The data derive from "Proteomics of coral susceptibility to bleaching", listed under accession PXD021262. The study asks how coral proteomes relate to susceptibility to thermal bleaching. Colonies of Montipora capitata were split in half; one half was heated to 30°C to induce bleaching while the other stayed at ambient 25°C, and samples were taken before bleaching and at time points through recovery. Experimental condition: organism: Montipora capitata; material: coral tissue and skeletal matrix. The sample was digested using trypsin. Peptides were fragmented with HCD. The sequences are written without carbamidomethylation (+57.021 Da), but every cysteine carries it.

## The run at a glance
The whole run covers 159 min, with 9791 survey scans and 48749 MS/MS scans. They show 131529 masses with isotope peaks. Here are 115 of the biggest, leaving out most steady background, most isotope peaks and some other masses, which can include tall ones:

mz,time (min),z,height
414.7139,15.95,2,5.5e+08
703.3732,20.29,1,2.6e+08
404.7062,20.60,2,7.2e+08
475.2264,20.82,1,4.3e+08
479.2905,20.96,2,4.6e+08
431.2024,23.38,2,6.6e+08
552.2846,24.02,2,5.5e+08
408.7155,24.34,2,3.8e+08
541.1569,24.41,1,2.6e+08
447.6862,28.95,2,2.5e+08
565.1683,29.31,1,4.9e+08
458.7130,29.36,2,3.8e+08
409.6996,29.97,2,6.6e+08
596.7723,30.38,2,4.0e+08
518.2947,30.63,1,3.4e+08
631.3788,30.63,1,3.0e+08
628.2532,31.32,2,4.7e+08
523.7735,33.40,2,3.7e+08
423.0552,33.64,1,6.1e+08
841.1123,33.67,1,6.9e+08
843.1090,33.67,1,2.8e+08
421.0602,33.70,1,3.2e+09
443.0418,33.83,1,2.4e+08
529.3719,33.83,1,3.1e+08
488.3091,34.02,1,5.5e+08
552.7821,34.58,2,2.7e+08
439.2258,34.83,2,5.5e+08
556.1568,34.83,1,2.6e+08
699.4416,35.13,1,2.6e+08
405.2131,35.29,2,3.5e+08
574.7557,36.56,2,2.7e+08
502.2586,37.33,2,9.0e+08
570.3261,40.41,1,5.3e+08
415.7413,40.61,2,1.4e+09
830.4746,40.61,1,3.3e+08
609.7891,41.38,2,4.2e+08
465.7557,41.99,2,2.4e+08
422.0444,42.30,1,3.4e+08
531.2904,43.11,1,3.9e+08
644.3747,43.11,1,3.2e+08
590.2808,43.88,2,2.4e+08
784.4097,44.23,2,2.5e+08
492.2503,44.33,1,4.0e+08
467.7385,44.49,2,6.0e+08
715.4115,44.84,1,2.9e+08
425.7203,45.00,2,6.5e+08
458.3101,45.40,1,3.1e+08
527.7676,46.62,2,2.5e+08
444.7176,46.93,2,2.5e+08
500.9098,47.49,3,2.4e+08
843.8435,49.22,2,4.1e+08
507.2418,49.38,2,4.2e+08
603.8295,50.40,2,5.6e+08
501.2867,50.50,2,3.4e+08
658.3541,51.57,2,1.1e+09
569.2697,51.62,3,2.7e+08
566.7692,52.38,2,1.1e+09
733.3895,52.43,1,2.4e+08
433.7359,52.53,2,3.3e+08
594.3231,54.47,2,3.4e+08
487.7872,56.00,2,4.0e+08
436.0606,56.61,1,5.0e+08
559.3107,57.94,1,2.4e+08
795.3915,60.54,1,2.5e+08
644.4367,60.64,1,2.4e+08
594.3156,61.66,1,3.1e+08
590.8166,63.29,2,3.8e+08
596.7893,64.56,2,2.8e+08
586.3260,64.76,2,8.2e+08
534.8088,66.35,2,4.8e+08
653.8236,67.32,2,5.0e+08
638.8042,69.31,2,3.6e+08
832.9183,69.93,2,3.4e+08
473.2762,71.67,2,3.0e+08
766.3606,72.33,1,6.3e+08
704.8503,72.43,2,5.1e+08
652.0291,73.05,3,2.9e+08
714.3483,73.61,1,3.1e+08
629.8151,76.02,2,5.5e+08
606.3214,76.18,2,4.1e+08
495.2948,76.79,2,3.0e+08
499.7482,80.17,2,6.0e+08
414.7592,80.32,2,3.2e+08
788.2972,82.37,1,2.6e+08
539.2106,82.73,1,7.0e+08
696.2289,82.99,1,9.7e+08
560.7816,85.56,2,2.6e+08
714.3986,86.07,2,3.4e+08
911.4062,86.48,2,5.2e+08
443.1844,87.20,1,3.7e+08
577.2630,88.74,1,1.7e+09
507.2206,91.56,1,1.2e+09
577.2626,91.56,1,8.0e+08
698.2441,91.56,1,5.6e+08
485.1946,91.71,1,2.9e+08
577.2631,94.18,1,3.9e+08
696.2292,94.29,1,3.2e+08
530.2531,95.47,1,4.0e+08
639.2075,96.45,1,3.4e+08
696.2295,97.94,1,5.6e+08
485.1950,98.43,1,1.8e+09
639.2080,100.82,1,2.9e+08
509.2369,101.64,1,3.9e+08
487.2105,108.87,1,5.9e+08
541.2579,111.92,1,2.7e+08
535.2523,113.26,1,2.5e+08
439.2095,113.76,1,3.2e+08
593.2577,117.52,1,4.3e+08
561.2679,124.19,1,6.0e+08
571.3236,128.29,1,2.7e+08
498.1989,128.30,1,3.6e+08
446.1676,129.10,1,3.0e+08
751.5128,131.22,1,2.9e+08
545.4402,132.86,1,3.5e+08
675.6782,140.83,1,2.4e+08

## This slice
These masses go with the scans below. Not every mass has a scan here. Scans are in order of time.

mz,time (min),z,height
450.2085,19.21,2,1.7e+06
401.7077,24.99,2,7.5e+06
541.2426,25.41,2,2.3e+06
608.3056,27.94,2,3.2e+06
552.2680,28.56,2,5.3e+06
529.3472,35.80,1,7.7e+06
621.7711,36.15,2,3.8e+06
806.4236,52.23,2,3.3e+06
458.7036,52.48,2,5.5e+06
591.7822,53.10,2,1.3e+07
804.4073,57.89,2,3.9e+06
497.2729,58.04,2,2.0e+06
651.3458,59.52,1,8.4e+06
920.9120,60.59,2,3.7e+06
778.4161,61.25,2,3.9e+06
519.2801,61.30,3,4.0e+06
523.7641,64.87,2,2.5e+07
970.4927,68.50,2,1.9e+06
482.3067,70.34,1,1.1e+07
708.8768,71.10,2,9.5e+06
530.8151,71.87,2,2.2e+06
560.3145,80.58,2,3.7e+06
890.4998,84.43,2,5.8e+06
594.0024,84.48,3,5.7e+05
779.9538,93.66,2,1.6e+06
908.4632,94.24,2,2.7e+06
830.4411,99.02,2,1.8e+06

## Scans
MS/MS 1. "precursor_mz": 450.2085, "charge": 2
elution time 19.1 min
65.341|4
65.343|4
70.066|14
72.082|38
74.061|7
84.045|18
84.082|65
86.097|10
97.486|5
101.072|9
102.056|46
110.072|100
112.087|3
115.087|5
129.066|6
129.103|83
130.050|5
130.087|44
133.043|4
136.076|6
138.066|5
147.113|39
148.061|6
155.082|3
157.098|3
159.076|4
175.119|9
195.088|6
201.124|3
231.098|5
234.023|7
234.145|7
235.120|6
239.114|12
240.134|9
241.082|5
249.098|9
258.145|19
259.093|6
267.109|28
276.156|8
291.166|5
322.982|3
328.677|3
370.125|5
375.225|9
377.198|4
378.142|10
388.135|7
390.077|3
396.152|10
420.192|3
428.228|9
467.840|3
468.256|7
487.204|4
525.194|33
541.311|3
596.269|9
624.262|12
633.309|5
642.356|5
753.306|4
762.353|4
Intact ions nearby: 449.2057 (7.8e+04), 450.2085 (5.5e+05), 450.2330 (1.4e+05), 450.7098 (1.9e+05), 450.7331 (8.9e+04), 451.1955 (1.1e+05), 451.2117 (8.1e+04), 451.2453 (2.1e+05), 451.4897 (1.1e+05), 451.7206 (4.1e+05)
Ions assigned: 72.08 = V immonium | 84.05 = E-H2O immonium | 84.08 = K-NH3 immonium | 102.06 = E immonium | 110.07 = H immonium | 129.10 = y1-H2O | 130.09 = y1-NH3 | 147.11 = y1 | 231.10 = internal-EE-CO | 239.11 = a2 | 241.08 = internal-EE-H2O | 249.10 = b2-H2O | 258.15 = y2-H2O | 259.09 = internal-EE | 267.11 = b2 | 276.16 = y2 | 370.13 = internal-EEE-H2O | 375.23 = y3 | 378.14 = b3-H2O | 388.14 = internal-EEE | 396.15 = b3 | 487.20 = internal-EEEV | 525.19 = b4 | 596.27 = a5 | 624.26 = b5 | 633.31 = y5 | 753.31 = b6 | 762.35 = y6
Candidate: HEEEVEK (confidence 99%)

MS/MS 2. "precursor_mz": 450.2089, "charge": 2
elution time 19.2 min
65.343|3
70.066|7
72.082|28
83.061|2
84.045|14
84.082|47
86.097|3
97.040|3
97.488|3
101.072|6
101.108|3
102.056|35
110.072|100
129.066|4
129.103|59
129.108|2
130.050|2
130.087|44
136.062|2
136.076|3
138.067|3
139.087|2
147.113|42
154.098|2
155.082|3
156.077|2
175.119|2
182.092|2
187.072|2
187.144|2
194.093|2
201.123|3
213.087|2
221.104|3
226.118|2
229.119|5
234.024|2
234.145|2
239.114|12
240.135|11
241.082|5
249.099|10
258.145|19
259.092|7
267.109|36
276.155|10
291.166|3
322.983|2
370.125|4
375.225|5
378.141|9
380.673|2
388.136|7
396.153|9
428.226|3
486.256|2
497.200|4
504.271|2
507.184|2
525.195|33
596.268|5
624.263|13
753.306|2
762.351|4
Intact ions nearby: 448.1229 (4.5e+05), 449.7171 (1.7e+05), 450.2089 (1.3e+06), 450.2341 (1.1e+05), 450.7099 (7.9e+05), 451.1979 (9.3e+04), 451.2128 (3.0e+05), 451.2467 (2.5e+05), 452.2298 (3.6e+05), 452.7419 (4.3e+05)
The same precursor as scan 1 and at about the same time. Shared peaks include scan 1's b3, b4, b5, b6, y1, y2, y3 and y6.
Ions assigned: 72.08 = V immonium | 84.05 = E-H2O immonium | 84.08 = K-NH3 immonium | 101.11 = K immonium | 102.06 = E immonium | 110.07 = H immonium | 129.10 = y1-H2O | 130.09 = y1-NH3 | 147.11 = y1 | 201.12 = internal-EV-CO | 229.12 = internal-EV | 239.11 = a2 | 241.08 = internal-EE-H2O | 249.10 = b2-H2O | 258.15 = y2-H2O | 259.09 = internal-EE | 267.11 = b2 | 276.16 = y2 | 370.13 = internal-EEE-H2O | 375.23 = y3 | 378.14 = b3-H2O | 388.14 = internal-EEE | 396.15 = b3 | 486.26 = y4-H2O | 497.20 = a4 | 504.27 = y4 | 507.18 = b4-H2O | 525.20 = b4 | 596.27 = a5 | 624.26 = b5 | 753.31 = b6 | 762.35 = y6
Candidate: HEEEVEK (confidence 99%)

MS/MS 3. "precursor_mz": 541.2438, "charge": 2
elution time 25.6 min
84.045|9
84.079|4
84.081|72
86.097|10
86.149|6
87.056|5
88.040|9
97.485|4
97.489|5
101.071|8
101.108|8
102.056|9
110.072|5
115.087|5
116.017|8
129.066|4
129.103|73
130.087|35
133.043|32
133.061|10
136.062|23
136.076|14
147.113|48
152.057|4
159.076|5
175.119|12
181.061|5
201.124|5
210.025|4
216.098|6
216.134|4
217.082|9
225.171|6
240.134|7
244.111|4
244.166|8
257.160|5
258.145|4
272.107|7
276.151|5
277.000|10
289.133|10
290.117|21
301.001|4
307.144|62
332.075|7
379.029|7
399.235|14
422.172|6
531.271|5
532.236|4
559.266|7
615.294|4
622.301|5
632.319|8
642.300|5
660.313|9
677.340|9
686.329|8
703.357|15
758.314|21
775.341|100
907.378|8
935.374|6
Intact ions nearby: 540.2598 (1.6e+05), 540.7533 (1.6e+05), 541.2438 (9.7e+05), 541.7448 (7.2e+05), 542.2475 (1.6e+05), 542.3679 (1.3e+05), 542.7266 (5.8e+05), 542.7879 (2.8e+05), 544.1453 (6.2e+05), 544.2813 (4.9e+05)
Ions assigned: 84.05 = Q-NH3 immonium | 84.08 = K-NH3 immonium | 86.10 = L/I immonium | 88.04 = D immonium | 101.07 = a1 | 101.11 = K immonium | 129.10 = y1-H2O | 130.09 = y1-NH3 | 133.04 = C(cam) immonium | 147.11 = y1 | 289.13 = y2-H2O | 290.12 = y2-NH3 | 307.14 = y2 | 422.17 = y3 | 531.27 = a4 | 532.24 = precursor-H2O^2 | 559.27 = b4 | 632.32 = a5 | 642.30 = b5-H2O | 660.31 = b5 | 758.31 = b6-NH3 | 775.34 = b6 | 907.38 = a7 | 935.37 = b7
Candidate: QIWMTDCK (confidence 25%); alternatively other (confidence 75%)

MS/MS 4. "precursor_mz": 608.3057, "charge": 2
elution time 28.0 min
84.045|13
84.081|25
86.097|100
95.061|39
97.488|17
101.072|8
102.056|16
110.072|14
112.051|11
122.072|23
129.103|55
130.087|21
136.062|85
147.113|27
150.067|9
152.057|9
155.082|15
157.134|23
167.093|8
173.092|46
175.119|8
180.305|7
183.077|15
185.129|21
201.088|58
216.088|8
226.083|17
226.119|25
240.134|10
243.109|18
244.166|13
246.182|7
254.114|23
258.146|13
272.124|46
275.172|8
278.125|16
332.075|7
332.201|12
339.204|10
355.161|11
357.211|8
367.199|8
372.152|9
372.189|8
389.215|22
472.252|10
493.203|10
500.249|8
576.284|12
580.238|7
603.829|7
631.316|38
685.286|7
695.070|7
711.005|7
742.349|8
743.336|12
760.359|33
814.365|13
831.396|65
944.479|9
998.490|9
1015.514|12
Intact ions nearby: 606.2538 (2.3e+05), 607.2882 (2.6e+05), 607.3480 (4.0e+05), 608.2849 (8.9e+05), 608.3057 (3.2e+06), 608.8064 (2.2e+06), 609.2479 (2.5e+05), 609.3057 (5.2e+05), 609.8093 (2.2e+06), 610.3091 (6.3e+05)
Ions assigned: 84.05 = E-H2O immonium | 84.08 = K-NH3 immonium | 86.10 = L/I immonium | 101.07 = Q immonium | 102.06 = a1 | 129.10 = y1-H2O | 130.09 = y1-NH3 | 147.11 = y1 | 157.13 = internal-AL-CO | 173.09 = a2 | 183.08 = b2-H2O | 185.13 = internal-AL | 201.09 = b2 | 243.11 = internal-NQ | 254.11 = b3-H2O | 258.15 = y2-NH3 | 272.12 = b3 | 275.17 = y2 | 367.20 = b4-H2O | 372.15 = internal-ENQ | 372.19 = y3-NH3 | 389.22 = y3 | 500.25 = y4-NH3 | 631.32 = y5 | 742.35 = y6-H2O | 743.34 = y6-NH3 | 760.36 = y6 | 814.37 = y7-NH3 | 831.40 = y7 | 944.48 = y8 | 998.49 = y9-NH3 | 1015.51 = y9
Candidate: EAALAENQNQK (confidence 99%)

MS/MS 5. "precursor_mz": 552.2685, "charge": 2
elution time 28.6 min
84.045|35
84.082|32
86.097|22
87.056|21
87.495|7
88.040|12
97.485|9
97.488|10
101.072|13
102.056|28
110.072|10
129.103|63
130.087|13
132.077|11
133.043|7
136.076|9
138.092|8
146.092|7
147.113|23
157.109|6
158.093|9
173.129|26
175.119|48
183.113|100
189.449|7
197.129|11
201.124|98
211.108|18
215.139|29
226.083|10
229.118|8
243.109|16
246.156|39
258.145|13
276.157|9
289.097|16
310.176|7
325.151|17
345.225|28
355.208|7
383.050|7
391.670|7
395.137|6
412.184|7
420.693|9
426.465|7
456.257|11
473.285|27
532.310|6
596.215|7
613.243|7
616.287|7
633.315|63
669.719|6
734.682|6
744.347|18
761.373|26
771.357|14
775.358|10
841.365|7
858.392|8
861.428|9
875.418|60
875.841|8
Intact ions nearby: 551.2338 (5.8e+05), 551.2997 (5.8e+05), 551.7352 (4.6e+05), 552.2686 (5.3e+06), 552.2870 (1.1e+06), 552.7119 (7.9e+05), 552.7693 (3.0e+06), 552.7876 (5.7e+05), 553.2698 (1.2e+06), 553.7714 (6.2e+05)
Ions assigned: 84.05 = E-H2O immonium | 87.06 = N immonium | 101.07 = Q immonium | 102.06 = a1 | 133.04 = C(cam) immonium | 157.11 = y1-H2O | 158.09 = y1-NH3 | 175.12 = y1 | 201.12 = a2 | 211.11 = b2-H2O | 229.12 = b2 | 243.11 = internal-NQ | 246.16 = y2 | 289.10 = internal-QC | 325.15 = b3-H2O | 345.23 = y3 | 456.26 = y4-NH3 | 473.29 = y4 | 613.24 = b5-H2O | 616.29 = y5-NH3 | 633.32 = y5 | 744.35 = y6-NH3 | 761.37 = y6 | 875.42 = y7
Candidate: EVNQCQVAR (confidence 99%)

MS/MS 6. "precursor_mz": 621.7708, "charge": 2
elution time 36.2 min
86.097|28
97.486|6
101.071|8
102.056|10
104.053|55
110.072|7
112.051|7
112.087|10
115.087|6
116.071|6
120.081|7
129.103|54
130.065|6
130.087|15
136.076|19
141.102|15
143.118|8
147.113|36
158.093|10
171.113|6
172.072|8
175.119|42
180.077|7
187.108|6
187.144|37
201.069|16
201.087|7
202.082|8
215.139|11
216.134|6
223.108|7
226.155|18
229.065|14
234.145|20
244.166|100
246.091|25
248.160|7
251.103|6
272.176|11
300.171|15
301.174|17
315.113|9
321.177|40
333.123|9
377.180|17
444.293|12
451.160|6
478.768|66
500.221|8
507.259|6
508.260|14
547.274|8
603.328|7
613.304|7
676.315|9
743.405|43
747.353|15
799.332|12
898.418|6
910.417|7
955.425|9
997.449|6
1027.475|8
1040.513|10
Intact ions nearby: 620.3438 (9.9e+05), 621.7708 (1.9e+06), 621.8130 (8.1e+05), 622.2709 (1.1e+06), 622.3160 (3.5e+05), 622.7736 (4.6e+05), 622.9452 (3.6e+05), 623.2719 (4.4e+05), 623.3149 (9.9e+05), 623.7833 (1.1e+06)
Ions assigned: 102.06 = E immonium | 104.05 = M immonium | 129.10 = y1-H2O | 130.09 = y1-NH3 | 136.08 = Y immonium | 147.11 = y1 | 226.16 = y2-H2O | 229.07 = b2-NH3 | 244.17 = y2 | 246.09 = b2 | 315.11 = b3-H2O | 333.12 = b3 | 547.27 = y5 | 676.32 = y6 | 747.35 = y7 | 910.42 = y8 | 997.45 = y9
Candidate: MNSYAESTDPK (confidence 99%)

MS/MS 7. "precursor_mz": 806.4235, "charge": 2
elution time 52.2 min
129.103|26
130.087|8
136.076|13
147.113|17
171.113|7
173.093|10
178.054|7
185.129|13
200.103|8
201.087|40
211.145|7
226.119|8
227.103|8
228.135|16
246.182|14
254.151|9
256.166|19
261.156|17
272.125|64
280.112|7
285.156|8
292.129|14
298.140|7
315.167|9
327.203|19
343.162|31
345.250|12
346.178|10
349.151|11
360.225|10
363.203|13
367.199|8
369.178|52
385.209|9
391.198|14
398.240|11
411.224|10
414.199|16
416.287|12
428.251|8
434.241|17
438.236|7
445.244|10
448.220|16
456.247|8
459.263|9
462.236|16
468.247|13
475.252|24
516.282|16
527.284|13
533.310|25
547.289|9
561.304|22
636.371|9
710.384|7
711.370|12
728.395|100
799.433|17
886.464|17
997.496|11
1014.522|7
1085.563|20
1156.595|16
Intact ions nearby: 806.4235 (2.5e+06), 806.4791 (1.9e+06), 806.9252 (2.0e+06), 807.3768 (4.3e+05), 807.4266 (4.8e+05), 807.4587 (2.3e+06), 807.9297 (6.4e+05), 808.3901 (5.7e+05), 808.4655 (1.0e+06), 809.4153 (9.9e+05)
Ions assigned: 129.10 = y1-H2O | 130.09 = y1-NH3 | 147.11 = y1 | 173.09 = a2 | 185.13 = internal-AL | 200.10 = internal-AQ | 201.09 = b2 | 226.12 = internal-APG | 254.15 = internal-PGV | 256.17 = internal-AAL | 261.16 = y2 | 272.13 = b3 | 315.17 = a4 | 327.20 = internal-AALA | 343.16 = b4 | 360.23 = y3 | 369.18 = internal-PGVD | 385.21 = internal-EAAL | 428.25 = a5 | 438.24 = b5-H2O | 456.25 = b5 | 468.25 = internal-PGVDV | 475.25 = y4 | 527.28 = b6 | 710.38 = y7-H2O | 711.37 = y7-NH3 | 728.40 = y7 | 799.43 = y8 | 886.46 = y9 | 997.50 = y10-NH3 | 1014.52 = y10 | 1085.56 = y11 | 1156.60 = y12
Candidate: AEAALAAQSAPGVDVNK (confidence 99%)

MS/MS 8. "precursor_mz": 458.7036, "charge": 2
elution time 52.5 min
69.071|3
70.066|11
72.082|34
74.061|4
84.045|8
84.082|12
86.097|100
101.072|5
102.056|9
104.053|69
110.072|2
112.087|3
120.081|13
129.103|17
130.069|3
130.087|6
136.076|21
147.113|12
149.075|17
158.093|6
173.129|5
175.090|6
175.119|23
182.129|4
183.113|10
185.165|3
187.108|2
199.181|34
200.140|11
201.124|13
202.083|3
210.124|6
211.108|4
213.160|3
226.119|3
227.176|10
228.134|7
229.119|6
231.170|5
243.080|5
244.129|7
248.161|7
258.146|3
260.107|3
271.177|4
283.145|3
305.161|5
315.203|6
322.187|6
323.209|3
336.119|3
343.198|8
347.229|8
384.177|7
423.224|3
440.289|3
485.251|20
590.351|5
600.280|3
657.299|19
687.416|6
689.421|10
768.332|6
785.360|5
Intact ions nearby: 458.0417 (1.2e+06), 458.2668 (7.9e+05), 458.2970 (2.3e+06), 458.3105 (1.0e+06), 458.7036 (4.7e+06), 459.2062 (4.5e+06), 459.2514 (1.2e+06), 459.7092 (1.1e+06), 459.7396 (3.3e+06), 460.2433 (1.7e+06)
Ions assigned: 84.05 = Q-NH3 immonium | 101.07 = Q immonium | 104.05 = M immonium | 112.09 = R-NH3 immonium | 120.08 = F immonium | 136.08 = Y immonium | 158.09 = y1-NH3 | 175.12 = y1 | 243.08 = b2-NH3 | 260.11 = b2 | 305.16 = y2-NH3 | 322.19 = y2 | 336.12 = internal-GDY | 384.18 = y6-H2O^2 | 485.25 = y3 | 600.28 = y4 | 657.30 = y5 | 768.33 = y6-NH3 | 785.36 = y6
Candidate: MQGDYFR (confidence 98%)

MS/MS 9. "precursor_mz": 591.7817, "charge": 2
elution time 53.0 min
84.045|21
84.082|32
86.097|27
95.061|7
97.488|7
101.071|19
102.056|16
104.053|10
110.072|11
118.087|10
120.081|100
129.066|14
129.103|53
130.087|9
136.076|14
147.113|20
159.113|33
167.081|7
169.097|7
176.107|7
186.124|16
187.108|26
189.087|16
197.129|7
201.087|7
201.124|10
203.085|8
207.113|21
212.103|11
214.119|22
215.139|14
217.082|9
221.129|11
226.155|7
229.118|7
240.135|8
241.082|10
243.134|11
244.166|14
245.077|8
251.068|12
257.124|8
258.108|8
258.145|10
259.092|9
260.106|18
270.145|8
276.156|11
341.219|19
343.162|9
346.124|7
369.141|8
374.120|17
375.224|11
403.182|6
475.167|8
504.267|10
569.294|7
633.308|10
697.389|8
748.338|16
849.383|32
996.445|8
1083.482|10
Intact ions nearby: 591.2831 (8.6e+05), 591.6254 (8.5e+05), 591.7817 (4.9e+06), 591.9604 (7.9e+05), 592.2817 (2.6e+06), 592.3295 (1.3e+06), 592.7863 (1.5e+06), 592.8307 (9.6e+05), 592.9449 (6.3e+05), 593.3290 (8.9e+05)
Ions assigned: 84.05 = E-H2O immonium | 84.08 = K-NH3 immonium | 102.06 = E immonium | 120.08 = F immonium | 129.10 = y1-H2O | 130.09 = y1-NH3 | 147.11 = y1 | 159.11 = a2 | 169.10 = b2-H2O | 187.11 = b2 | 258.15 = y2-H2O | 276.16 = y2 | 346.12 = internal-TN(deam)E | 374.12 = internal-N(deam)EE | 375.22 = y3 | 475.17 = internal-TN(deam)EE | 504.27 = y4 | 633.31 = y5 | 748.34 = y6 | 849.38 = y7 | 996.45 = y8 | 1083.48 = y9
Candidate: VSFTN(deam)EEVEK (confidence 99%)

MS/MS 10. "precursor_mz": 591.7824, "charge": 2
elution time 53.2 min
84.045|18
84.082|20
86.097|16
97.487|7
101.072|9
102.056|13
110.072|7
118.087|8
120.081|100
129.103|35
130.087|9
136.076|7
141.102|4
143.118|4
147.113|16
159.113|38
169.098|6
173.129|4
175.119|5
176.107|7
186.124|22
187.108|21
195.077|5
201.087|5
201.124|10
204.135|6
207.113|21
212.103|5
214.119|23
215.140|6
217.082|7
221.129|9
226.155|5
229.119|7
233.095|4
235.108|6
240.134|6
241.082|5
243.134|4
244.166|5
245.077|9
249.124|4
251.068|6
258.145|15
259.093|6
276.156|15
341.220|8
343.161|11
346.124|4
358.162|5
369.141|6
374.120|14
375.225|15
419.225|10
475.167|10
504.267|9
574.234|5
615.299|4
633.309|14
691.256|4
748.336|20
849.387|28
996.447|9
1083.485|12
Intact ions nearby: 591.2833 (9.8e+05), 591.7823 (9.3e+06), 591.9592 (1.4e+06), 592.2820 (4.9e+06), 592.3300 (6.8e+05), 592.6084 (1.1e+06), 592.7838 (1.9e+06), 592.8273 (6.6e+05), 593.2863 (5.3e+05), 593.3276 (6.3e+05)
The same precursor as scan 9 and at about the same time. Recurring here: scan 9's y2, y3, y4, y5, y6, y7, y8 and y9.
Ions assigned: 84.05 = E-H2O immonium | 84.08 = K-NH3 immonium | 102.06 = E immonium | 120.08 = F immonium | 129.10 = y1-H2O | 130.09 = y1-NH3 | 147.11 = y1 | 159.11 = a2 | 169.10 = b2-H2O | 187.11 = b2 | 201.12 = internal-EV-CO | 207.11 = internal-SF-CO | 217.08 = internal-TN(deam) | 221.13 = internal-FT-CO | 229.12 = internal-EV | 235.11 = internal-SF | 241.08 = internal-EE-H2O | 245.08 = internal-N(deam)E | 249.12 = internal-FT | 258.15 = y2-H2O | 259.09 = internal-EE | 276.16 = y2 | 346.12 = internal-TN(deam)E | 358.16 = internal-EEV | 374.12 = internal-N(deam)EE | 375.23 = y3 | 475.17 = internal-TN(deam)EE | 504.27 = y4 | 615.30 = y5-H2O | 633.31 = y5 | 748.34 = y6 | 849.39 = y7 | 996.45 = y8 | 1083.49 = y9
Candidate: VSFTN(deam)EEVEK (confidence 99%)

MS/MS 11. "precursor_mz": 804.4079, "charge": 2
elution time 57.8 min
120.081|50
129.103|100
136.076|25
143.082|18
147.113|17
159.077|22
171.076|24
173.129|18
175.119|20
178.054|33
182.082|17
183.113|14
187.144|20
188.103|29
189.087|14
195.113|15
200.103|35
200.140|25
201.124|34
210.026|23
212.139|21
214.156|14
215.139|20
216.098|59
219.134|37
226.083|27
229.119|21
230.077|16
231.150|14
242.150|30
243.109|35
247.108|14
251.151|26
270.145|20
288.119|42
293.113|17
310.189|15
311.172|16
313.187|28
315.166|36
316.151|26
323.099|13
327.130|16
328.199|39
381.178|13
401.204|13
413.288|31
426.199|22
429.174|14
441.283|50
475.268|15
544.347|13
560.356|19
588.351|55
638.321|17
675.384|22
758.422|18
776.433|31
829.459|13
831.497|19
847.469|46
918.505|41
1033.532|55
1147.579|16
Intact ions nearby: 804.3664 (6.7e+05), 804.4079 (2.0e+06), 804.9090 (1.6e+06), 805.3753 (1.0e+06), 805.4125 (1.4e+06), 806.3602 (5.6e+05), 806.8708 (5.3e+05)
Ions assigned: 120.08 = F immonium | 183.11 = b2-NH3 | 200.14 = b2 | 201.12 = y2-H2O | 219.13 = y2 | 310.19 = b3-H2O | 311.17 = b3-NH3 | 313.19 = internal-AQI | 315.17 = y3-H2O | 316.15 = y3-NH3 | 328.20 = b3 | 413.29 = a4 | 429.17 = internal-ADNQ | 441.28 = b4 | 560.36 = a5 | 588.35 = b5 | 638.32 = b12^2 | 675.38 = b6 | 758.42 = b7-H2O | 776.43 = b7 | 829.46 = b8-H2O | 847.47 = b8 | 918.51 = b9 | 1033.53 = b10 | 1147.58 = b11
Candidate: KAQIFSTAADNQNTV (confidence 99%)

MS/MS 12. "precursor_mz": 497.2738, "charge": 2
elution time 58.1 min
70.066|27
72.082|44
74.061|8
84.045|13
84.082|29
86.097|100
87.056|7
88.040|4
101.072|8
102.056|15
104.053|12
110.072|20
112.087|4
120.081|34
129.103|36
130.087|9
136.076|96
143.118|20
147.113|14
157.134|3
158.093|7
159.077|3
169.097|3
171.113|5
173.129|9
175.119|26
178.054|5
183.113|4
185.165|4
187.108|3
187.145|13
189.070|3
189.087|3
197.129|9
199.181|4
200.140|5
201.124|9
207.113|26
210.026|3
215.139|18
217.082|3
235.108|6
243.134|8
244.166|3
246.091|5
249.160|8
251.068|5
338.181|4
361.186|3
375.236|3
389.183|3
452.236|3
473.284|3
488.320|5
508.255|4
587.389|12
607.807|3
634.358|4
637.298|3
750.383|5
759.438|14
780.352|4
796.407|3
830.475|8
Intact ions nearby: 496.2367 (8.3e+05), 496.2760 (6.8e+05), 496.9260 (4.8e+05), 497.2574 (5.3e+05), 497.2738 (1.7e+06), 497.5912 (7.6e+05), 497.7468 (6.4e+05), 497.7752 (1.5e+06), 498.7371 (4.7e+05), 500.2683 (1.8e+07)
Ions assigned: 72.08 = V immonium | 74.06 = T immonium | 86.10 = L/I immonium | 88.04 = D immonium | 112.09 = R-NH3 immonium | 136.08 = Y immonium | 158.09 = y1-NH3 | 173.13 = internal-TV-CO | 175.12 = y1 | 183.11 = internal-TV-H2O | 187.15 = internal-LT-CO | 197.13 = internal-LT-H2O | 201.12 = internal-TV | 207.11 = a2 | 215.14 = internal-LT | 235.11 = b2 | 375.24 = y3 | 488.32 = y4 | 587.39 = y5 | 759.44 = y7 | 830.48 = y8
Candidate: YAGDVLTVR (confidence 85%); alternatively other (confidence 15%)

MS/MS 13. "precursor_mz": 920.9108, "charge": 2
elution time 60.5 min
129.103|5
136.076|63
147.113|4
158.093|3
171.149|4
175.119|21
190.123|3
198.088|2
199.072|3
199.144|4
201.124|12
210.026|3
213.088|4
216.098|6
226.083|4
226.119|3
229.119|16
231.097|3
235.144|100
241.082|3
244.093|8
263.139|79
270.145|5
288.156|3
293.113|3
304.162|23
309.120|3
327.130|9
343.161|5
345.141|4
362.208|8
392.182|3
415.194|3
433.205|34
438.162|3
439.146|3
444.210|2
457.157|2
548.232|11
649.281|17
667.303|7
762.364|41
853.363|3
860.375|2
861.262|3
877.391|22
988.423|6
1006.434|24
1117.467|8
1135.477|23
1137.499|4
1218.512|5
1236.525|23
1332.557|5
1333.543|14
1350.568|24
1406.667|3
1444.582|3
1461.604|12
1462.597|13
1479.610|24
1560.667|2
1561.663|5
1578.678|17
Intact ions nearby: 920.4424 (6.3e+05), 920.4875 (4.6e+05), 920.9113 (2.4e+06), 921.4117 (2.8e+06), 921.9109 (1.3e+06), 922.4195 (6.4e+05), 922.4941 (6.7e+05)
Ions assigned: -
Candidate: unknown

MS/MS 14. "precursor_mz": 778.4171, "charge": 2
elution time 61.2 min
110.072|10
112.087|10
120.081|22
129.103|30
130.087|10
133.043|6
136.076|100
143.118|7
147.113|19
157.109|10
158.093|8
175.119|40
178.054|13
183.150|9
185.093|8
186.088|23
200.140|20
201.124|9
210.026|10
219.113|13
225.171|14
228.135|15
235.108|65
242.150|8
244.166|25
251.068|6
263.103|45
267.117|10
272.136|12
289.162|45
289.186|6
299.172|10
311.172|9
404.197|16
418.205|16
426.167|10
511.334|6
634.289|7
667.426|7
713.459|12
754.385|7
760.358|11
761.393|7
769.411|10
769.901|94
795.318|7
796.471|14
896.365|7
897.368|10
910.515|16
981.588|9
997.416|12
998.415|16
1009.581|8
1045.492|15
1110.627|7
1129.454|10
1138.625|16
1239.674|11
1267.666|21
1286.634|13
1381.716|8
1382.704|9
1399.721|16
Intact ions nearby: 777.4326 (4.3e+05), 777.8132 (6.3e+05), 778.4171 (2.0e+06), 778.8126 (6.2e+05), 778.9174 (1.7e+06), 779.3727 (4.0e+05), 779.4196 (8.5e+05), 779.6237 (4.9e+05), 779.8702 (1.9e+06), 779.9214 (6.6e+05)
Ions assigned: 112.09 = R-NH3 immonium | 157.11 = y1-H2O | 158.09 = y1-NH3 | 175.12 = y1 | 228.14 = internal-GIG | 242.15 = internal-LAG | 272.14 = y2-NH3 | 289.16 = y2 | 299.17 = internal-AGIG | 418.21 = y3 | 511.33 = b5 | 667.43 = b7 | 760.36 = y6 | 769.41 = precursor-H2O^2 | 769.90 = precursor-NH3^2 | 796.47 = b8 | 910.52 = b9 | 981.59 = a10 | 1009.58 = b10 | 1045.49 = y9 | 1110.63 = a11 | 1138.63 = b11 | 1239.67 = a12 | 1267.67 = b12 | 1286.63 = y12 | 1381.72 = b13 | 1382.70 = y13-NH3 | 1399.72 = y13
Candidate: RLAGIGVENVEENR (confidence 99%)

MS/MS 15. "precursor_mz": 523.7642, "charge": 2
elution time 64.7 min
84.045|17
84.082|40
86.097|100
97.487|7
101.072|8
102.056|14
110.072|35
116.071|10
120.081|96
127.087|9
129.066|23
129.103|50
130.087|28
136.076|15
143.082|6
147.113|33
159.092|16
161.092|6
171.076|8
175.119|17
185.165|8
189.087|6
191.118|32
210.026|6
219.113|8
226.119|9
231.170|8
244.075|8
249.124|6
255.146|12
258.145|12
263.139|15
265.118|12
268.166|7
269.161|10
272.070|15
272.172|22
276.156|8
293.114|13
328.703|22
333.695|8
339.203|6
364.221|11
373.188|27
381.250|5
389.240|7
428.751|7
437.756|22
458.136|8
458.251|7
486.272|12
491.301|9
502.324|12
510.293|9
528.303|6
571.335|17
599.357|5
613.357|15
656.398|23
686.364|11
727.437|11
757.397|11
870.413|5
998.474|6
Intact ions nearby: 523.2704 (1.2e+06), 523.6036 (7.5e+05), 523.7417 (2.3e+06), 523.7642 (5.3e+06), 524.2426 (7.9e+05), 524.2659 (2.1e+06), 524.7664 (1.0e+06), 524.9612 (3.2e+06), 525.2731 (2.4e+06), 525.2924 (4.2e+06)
Ions assigned: -
Candidate: unassigned

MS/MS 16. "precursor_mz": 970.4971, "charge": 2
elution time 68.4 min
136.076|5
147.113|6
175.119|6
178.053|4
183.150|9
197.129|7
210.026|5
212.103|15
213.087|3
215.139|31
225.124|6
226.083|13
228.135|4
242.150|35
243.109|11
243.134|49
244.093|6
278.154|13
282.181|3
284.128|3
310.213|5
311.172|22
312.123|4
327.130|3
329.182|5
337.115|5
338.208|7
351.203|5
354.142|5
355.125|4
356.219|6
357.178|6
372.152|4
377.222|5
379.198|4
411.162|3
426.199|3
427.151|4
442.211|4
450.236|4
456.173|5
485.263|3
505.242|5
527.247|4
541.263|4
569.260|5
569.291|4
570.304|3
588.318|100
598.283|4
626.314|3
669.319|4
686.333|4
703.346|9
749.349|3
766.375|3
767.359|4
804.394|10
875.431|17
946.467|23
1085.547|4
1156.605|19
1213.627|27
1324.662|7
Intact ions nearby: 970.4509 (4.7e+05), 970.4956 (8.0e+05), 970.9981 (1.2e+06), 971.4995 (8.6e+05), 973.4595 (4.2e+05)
Ions assigned: -
Candidate: unknown

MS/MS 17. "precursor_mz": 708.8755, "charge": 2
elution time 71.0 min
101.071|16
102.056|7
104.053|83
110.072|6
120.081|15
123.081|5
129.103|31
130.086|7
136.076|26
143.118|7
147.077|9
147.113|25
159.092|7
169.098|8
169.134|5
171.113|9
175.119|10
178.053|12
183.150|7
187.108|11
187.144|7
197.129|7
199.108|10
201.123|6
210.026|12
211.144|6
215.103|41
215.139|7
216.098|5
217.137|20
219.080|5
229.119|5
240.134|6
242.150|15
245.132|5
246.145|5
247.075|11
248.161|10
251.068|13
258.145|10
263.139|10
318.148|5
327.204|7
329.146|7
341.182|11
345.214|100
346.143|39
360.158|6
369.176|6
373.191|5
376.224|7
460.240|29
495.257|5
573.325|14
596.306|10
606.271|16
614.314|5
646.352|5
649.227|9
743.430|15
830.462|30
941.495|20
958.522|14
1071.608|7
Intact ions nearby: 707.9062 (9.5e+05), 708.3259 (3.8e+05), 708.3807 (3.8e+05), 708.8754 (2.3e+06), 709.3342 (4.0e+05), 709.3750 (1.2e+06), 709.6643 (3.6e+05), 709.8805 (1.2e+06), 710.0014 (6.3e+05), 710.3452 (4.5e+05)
Ions assigned: 101.07 = Q immonium | 104.05 = M immonium | 129.10 = y1-H2O | 130.09 = y1-NH3 | 143.12 = internal-GI-CO | 147.11 = y1 | 171.11 = internal-GI | 187.11 = a2 | 199.11 = internal-PT | 201.12 = internal-ID-CO | 215.10 = b2 | 216.10 = internal-QS | 217.14 = internal-MI-CO | 219.08 = internal-DM-CO | 229.12 = internal-ID | 240.13 = internal-SGI-H2O | 242.15 = internal-IQ | 245.13 = internal-MI | 247.08 = internal-DM | 248.16 = y2 | 258.15 = internal-SGI | 318.15 = a3 | 327.20 = y3-H2O | 345.21 = y3 | 346.14 = b3 | 360.16 = internal-DMI | 373.19 = internal-MIQ | 460.24 = y4 | 573.33 = y5 | 743.43 = y7 | 830.46 = y8 | 941.50 = y9-NH3 | 958.52 = y9 | 1071.61 = y10
Candidate: VDMIQSGIIDPTK (confidence 99%)

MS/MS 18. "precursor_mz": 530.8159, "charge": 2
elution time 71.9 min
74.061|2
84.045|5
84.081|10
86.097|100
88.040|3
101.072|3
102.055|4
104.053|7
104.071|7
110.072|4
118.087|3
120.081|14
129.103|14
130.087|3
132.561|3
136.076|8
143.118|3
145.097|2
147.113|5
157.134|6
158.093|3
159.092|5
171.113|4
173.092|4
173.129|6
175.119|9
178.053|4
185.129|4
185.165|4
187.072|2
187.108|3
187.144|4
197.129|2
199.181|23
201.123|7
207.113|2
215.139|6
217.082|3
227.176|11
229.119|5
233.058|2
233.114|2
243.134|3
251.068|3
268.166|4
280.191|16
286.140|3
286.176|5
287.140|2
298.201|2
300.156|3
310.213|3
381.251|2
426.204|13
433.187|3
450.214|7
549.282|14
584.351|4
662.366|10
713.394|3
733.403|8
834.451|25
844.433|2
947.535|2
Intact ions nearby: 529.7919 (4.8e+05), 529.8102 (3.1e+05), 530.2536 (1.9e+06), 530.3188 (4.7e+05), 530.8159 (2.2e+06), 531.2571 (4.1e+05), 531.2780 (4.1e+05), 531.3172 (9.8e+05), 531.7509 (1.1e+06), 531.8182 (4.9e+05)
Ions assigned: 74.06 = T immonium | 86.10 = L/I immonium | 104.05 = M immonium | 145.10 = internal-TA-CO | 157.13 = internal-AI-CO | 158.09 = y1-NH3 | 173.09 = internal-TA | 175.12 = y1 | 185.13 = internal-AI | 187.11 = internal-VS | 187.14 = internal-LT-CO | 197.13 = internal-LT-H2O | 199.18 = a2 | 215.14 = internal-LT | 227.18 = b2 | 268.17 = internal-LTA-H2O | 286.18 = internal-LTA | 310.21 = b3-H2O | 381.25 = b4-H2O | 433.19 = y4-NH3 | 450.21 = y4 | 549.28 = y5 | 662.37 = y6 | 733.40 = y7 | 834.45 = y8 | 947.54 = y9
Candidate: ILTAIVSGMR (confidence 99%)

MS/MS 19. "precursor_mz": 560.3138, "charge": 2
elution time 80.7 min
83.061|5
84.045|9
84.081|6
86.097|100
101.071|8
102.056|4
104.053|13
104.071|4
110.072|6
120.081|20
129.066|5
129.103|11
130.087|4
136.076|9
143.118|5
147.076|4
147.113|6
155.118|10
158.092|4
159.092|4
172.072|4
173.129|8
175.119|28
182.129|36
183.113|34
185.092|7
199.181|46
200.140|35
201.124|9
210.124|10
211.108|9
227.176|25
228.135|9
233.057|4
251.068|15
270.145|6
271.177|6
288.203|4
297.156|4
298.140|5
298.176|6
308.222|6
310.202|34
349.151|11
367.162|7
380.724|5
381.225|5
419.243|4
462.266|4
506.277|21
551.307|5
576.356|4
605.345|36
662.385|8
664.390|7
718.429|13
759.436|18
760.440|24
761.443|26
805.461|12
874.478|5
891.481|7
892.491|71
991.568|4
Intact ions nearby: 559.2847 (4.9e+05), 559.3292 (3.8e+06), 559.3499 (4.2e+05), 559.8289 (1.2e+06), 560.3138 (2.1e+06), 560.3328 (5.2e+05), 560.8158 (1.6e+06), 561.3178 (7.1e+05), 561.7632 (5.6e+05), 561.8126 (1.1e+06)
Ions assigned: 84.05 = Q-NH3 immonium | 86.10 = L/I immonium | 101.07 = a1 | 104.05 = M immonium | 158.09 = y1-NH3 | 173.13 = internal-SI-CO | 175.12 = y1 | 183.11 = internal-SI-H2O | 200.14 = a2 | 201.12 = internal-SI | 210.12 = b2-H2O | 211.11 = b2-NH3 | 228.14 = b2 | 271.18 = y2-NH3 | 288.20 = y2 | 297.16 = b3-H2O | 298.14 = b3-NH3 | 419.24 = y3 | 506.28 = y4 | 551.31 = precursor-H2O^2 | 605.35 = y5 | 718.43 = y6 | 805.46 = y7 | 874.48 = y8-H2O | 892.49 = y8 | 991.57 = y9
Candidate: QVSSIVSMLR (confidence 99%)

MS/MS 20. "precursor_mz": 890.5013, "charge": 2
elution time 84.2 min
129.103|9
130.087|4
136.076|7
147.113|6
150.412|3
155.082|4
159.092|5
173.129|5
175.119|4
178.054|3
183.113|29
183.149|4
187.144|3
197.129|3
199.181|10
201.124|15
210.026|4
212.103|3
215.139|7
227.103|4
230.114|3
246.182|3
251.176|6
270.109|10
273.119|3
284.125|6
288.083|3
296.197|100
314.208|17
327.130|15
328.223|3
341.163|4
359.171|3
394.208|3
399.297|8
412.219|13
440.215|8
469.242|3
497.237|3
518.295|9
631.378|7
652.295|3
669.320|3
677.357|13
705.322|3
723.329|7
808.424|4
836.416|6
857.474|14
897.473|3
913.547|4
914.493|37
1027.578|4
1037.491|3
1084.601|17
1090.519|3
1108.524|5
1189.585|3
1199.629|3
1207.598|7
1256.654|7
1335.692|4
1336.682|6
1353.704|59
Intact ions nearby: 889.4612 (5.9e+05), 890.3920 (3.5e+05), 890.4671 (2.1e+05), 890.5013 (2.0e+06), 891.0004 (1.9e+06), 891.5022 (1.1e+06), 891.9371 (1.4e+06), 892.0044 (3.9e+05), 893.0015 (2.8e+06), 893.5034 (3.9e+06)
Ions assigned: 129.10 = y1-H2O | 130.09 = y1-NH3 | 147.11 = y1 | 155.08 = internal-PG | 173.13 = a2 | 183.11 = b2-H2O | 187.14 = internal-TL-CO | 197.13 = internal-TL-H2O | 201.12 = b2 | 215.14 = internal-TL | 227.10 = internal-PE | 246.18 = y2 | 270.11 = internal-PGD | 273.12 = internal-SNA | 284.13 = internal-GPE | 296.20 = b3-H2O | 314.21 = b3 | 327.13 = internal-PGDG | 328.22 = internal-TLI | 440.22 = internal-PGDGI | 497.24 = internal-PGDGIG | 518.30 = y5 | 631.38 = y6 | 677.36 = y14^2 | 857.47 = y8 | 897.47 = y9-NH3 | 914.49 = y9 | 1027.58 = y10 | 1084.60 = y11 | 1199.63 = y12 | 1256.65 = y13 | 1335.69 = y14-H2O | 1336.68 = y14-NH3 | 1353.70 = y14
Candidate: VTLIPGDGIGPEISNAVK (confidence 99%)

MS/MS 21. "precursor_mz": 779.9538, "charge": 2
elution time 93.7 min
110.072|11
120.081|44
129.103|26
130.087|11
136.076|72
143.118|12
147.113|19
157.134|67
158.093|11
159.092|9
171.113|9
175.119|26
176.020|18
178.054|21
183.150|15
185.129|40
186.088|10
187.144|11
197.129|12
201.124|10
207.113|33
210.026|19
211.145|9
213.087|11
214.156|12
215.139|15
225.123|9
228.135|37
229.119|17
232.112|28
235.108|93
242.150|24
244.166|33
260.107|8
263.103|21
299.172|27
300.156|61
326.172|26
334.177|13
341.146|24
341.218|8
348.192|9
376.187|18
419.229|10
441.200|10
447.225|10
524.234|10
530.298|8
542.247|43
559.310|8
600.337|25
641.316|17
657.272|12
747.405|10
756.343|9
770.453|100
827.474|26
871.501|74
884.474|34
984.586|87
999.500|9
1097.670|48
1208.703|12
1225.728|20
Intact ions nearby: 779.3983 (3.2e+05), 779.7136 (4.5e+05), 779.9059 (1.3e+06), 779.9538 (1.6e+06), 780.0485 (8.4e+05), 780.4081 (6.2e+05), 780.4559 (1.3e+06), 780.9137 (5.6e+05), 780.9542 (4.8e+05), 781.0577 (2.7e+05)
Ions assigned: 136.08 = Y immonium | 158.09 = y1-NH3 | 175.12 = y1 | 207.11 = a2 | 235.11 = b2 | 299.17 = internal-AVQ | 334.18 = b3 | 341.22 = internal-VQL | 770.45 = y7 | 871.50 = y8 | 984.59 = y9 | 1097.67 = y10 | 1208.70 = y11-NH3 | 1225.73 = y11
Candidate: YAVQLLTP(ox)ANLLAR (confidence 70%); alternatively other (confidence 30%)

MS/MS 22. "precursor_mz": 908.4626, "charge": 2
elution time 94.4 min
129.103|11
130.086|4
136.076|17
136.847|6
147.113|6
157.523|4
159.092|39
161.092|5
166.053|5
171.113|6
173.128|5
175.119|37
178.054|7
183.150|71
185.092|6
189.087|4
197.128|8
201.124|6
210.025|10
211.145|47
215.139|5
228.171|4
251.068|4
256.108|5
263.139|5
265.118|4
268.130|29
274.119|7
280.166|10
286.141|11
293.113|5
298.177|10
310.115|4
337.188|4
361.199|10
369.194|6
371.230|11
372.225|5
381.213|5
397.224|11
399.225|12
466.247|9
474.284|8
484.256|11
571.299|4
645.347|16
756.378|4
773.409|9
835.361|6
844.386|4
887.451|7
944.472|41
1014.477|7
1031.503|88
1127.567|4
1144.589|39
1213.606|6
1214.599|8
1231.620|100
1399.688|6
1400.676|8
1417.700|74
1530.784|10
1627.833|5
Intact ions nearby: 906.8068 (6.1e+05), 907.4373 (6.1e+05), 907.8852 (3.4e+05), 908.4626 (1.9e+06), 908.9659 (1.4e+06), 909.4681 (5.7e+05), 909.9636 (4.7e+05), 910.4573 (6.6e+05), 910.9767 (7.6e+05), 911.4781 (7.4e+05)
Ions assigned: 159.09 = W immonium | 175.12 = y1 | 361.20 = y2 | 397.22 = internal-PIW | 474.28 = y3 | 571.30 = y4-NH3 | 645.35 = y5 | 756.38 = y6-NH3 | 773.41 = y6 | 887.45 = y7 | 944.47 = y8 | 1014.48 = y9-NH3 | 1031.50 = y9 | 1127.57 = y10-NH3 | 1144.59 = y10
Candidate: SAPIWN(deam)LSGNQGNLWR with an M+2 precursor (confidence 65%); alternatively SAPIWNLSGNQGNLWR with an M+3 precursor (confidence 25%)
Either deamidation, or the instrument picked a heavier isotope.

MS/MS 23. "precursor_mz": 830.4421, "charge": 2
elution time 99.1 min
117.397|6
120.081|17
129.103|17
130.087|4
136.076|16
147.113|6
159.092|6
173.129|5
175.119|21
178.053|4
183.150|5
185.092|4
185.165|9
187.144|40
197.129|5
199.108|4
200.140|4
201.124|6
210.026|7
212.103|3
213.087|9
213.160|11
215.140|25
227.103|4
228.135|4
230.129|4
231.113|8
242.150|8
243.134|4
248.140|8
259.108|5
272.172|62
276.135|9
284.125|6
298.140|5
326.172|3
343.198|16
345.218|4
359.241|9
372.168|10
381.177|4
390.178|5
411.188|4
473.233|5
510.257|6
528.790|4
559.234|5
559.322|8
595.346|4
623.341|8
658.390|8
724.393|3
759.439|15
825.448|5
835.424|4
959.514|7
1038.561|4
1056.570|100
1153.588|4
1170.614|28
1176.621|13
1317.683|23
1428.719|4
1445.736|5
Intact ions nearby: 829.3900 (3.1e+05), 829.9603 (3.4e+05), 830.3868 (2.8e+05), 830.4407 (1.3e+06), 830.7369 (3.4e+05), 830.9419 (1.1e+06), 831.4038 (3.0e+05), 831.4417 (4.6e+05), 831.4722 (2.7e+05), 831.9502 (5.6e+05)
Ions assigned: 120.08 = F immonium | 173.13 = internal-TV-CO | 175.12 = y1 | 187.14 = a2 | 197.13 = b2-H2O | 199.11 = internal-PE-CO | 201.12 = internal-TV | 212.10 = internal-NP | 215.14 = b2 | 227.10 = internal-PE | 242.15 = internal-IQ | 248.14 = internal-QF-CO | 276.14 = internal-QF | 298.14 = internal-PEA | 326.17 = b3-NH3 | 343.20 = b3 | 359.24 = y3 | 390.18 = internal-QFN | 528.79 = y10^2 | 559.32 = y5 | 658.39 = y6 | 759.44 = y7 | 959.51 = y9 | 1038.56 = y10-H2O | 1056.57 = y10 | 1153.59 = y11-NH3 | 1170.61 = y11 | 1317.68 = y12 | 1428.72 = y13-NH3 | 1445.74 = y13
Candidate: TIQFNPEATVAEALR (confidence 99%)

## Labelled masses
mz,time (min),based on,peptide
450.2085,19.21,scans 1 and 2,HEEEVEK
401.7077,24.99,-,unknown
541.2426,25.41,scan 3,QIWMTDCK (only a guess)
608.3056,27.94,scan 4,EAALAENQNQK
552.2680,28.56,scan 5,EVNQCQVAR
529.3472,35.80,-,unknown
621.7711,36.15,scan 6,MNSYAESTDPK
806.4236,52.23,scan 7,AEAALAAQSAPGVDVNK
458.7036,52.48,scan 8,MQGDYFR
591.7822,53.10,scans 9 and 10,VSFTN(deam)EEVEK
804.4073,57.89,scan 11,KAQIFSTAADNQNTV
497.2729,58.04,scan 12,YAGDVLTVR
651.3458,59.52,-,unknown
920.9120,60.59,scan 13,unknown
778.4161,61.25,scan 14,RLAGIGVENVEENR
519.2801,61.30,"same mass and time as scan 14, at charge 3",RLAGIGVENVEENR
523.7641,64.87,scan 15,unknown
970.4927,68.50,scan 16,unknown
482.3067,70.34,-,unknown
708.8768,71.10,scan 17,VDMIQSGIIDPTK
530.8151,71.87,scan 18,ILTAIVSGMR
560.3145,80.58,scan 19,QVSSIVSMLR
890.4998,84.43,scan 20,VTLIPGDGIGPEISNAVK
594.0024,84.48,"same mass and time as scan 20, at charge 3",VTLIPGDGIGPEISNAVK
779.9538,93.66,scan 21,YAVQLLTP(ox)ANLLAR (uncertain)
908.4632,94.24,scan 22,SAPIWN(deam)LSGNQGNLWR with an M+2 precursor (uncertain)
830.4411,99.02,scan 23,TIQFNPEATVAEALR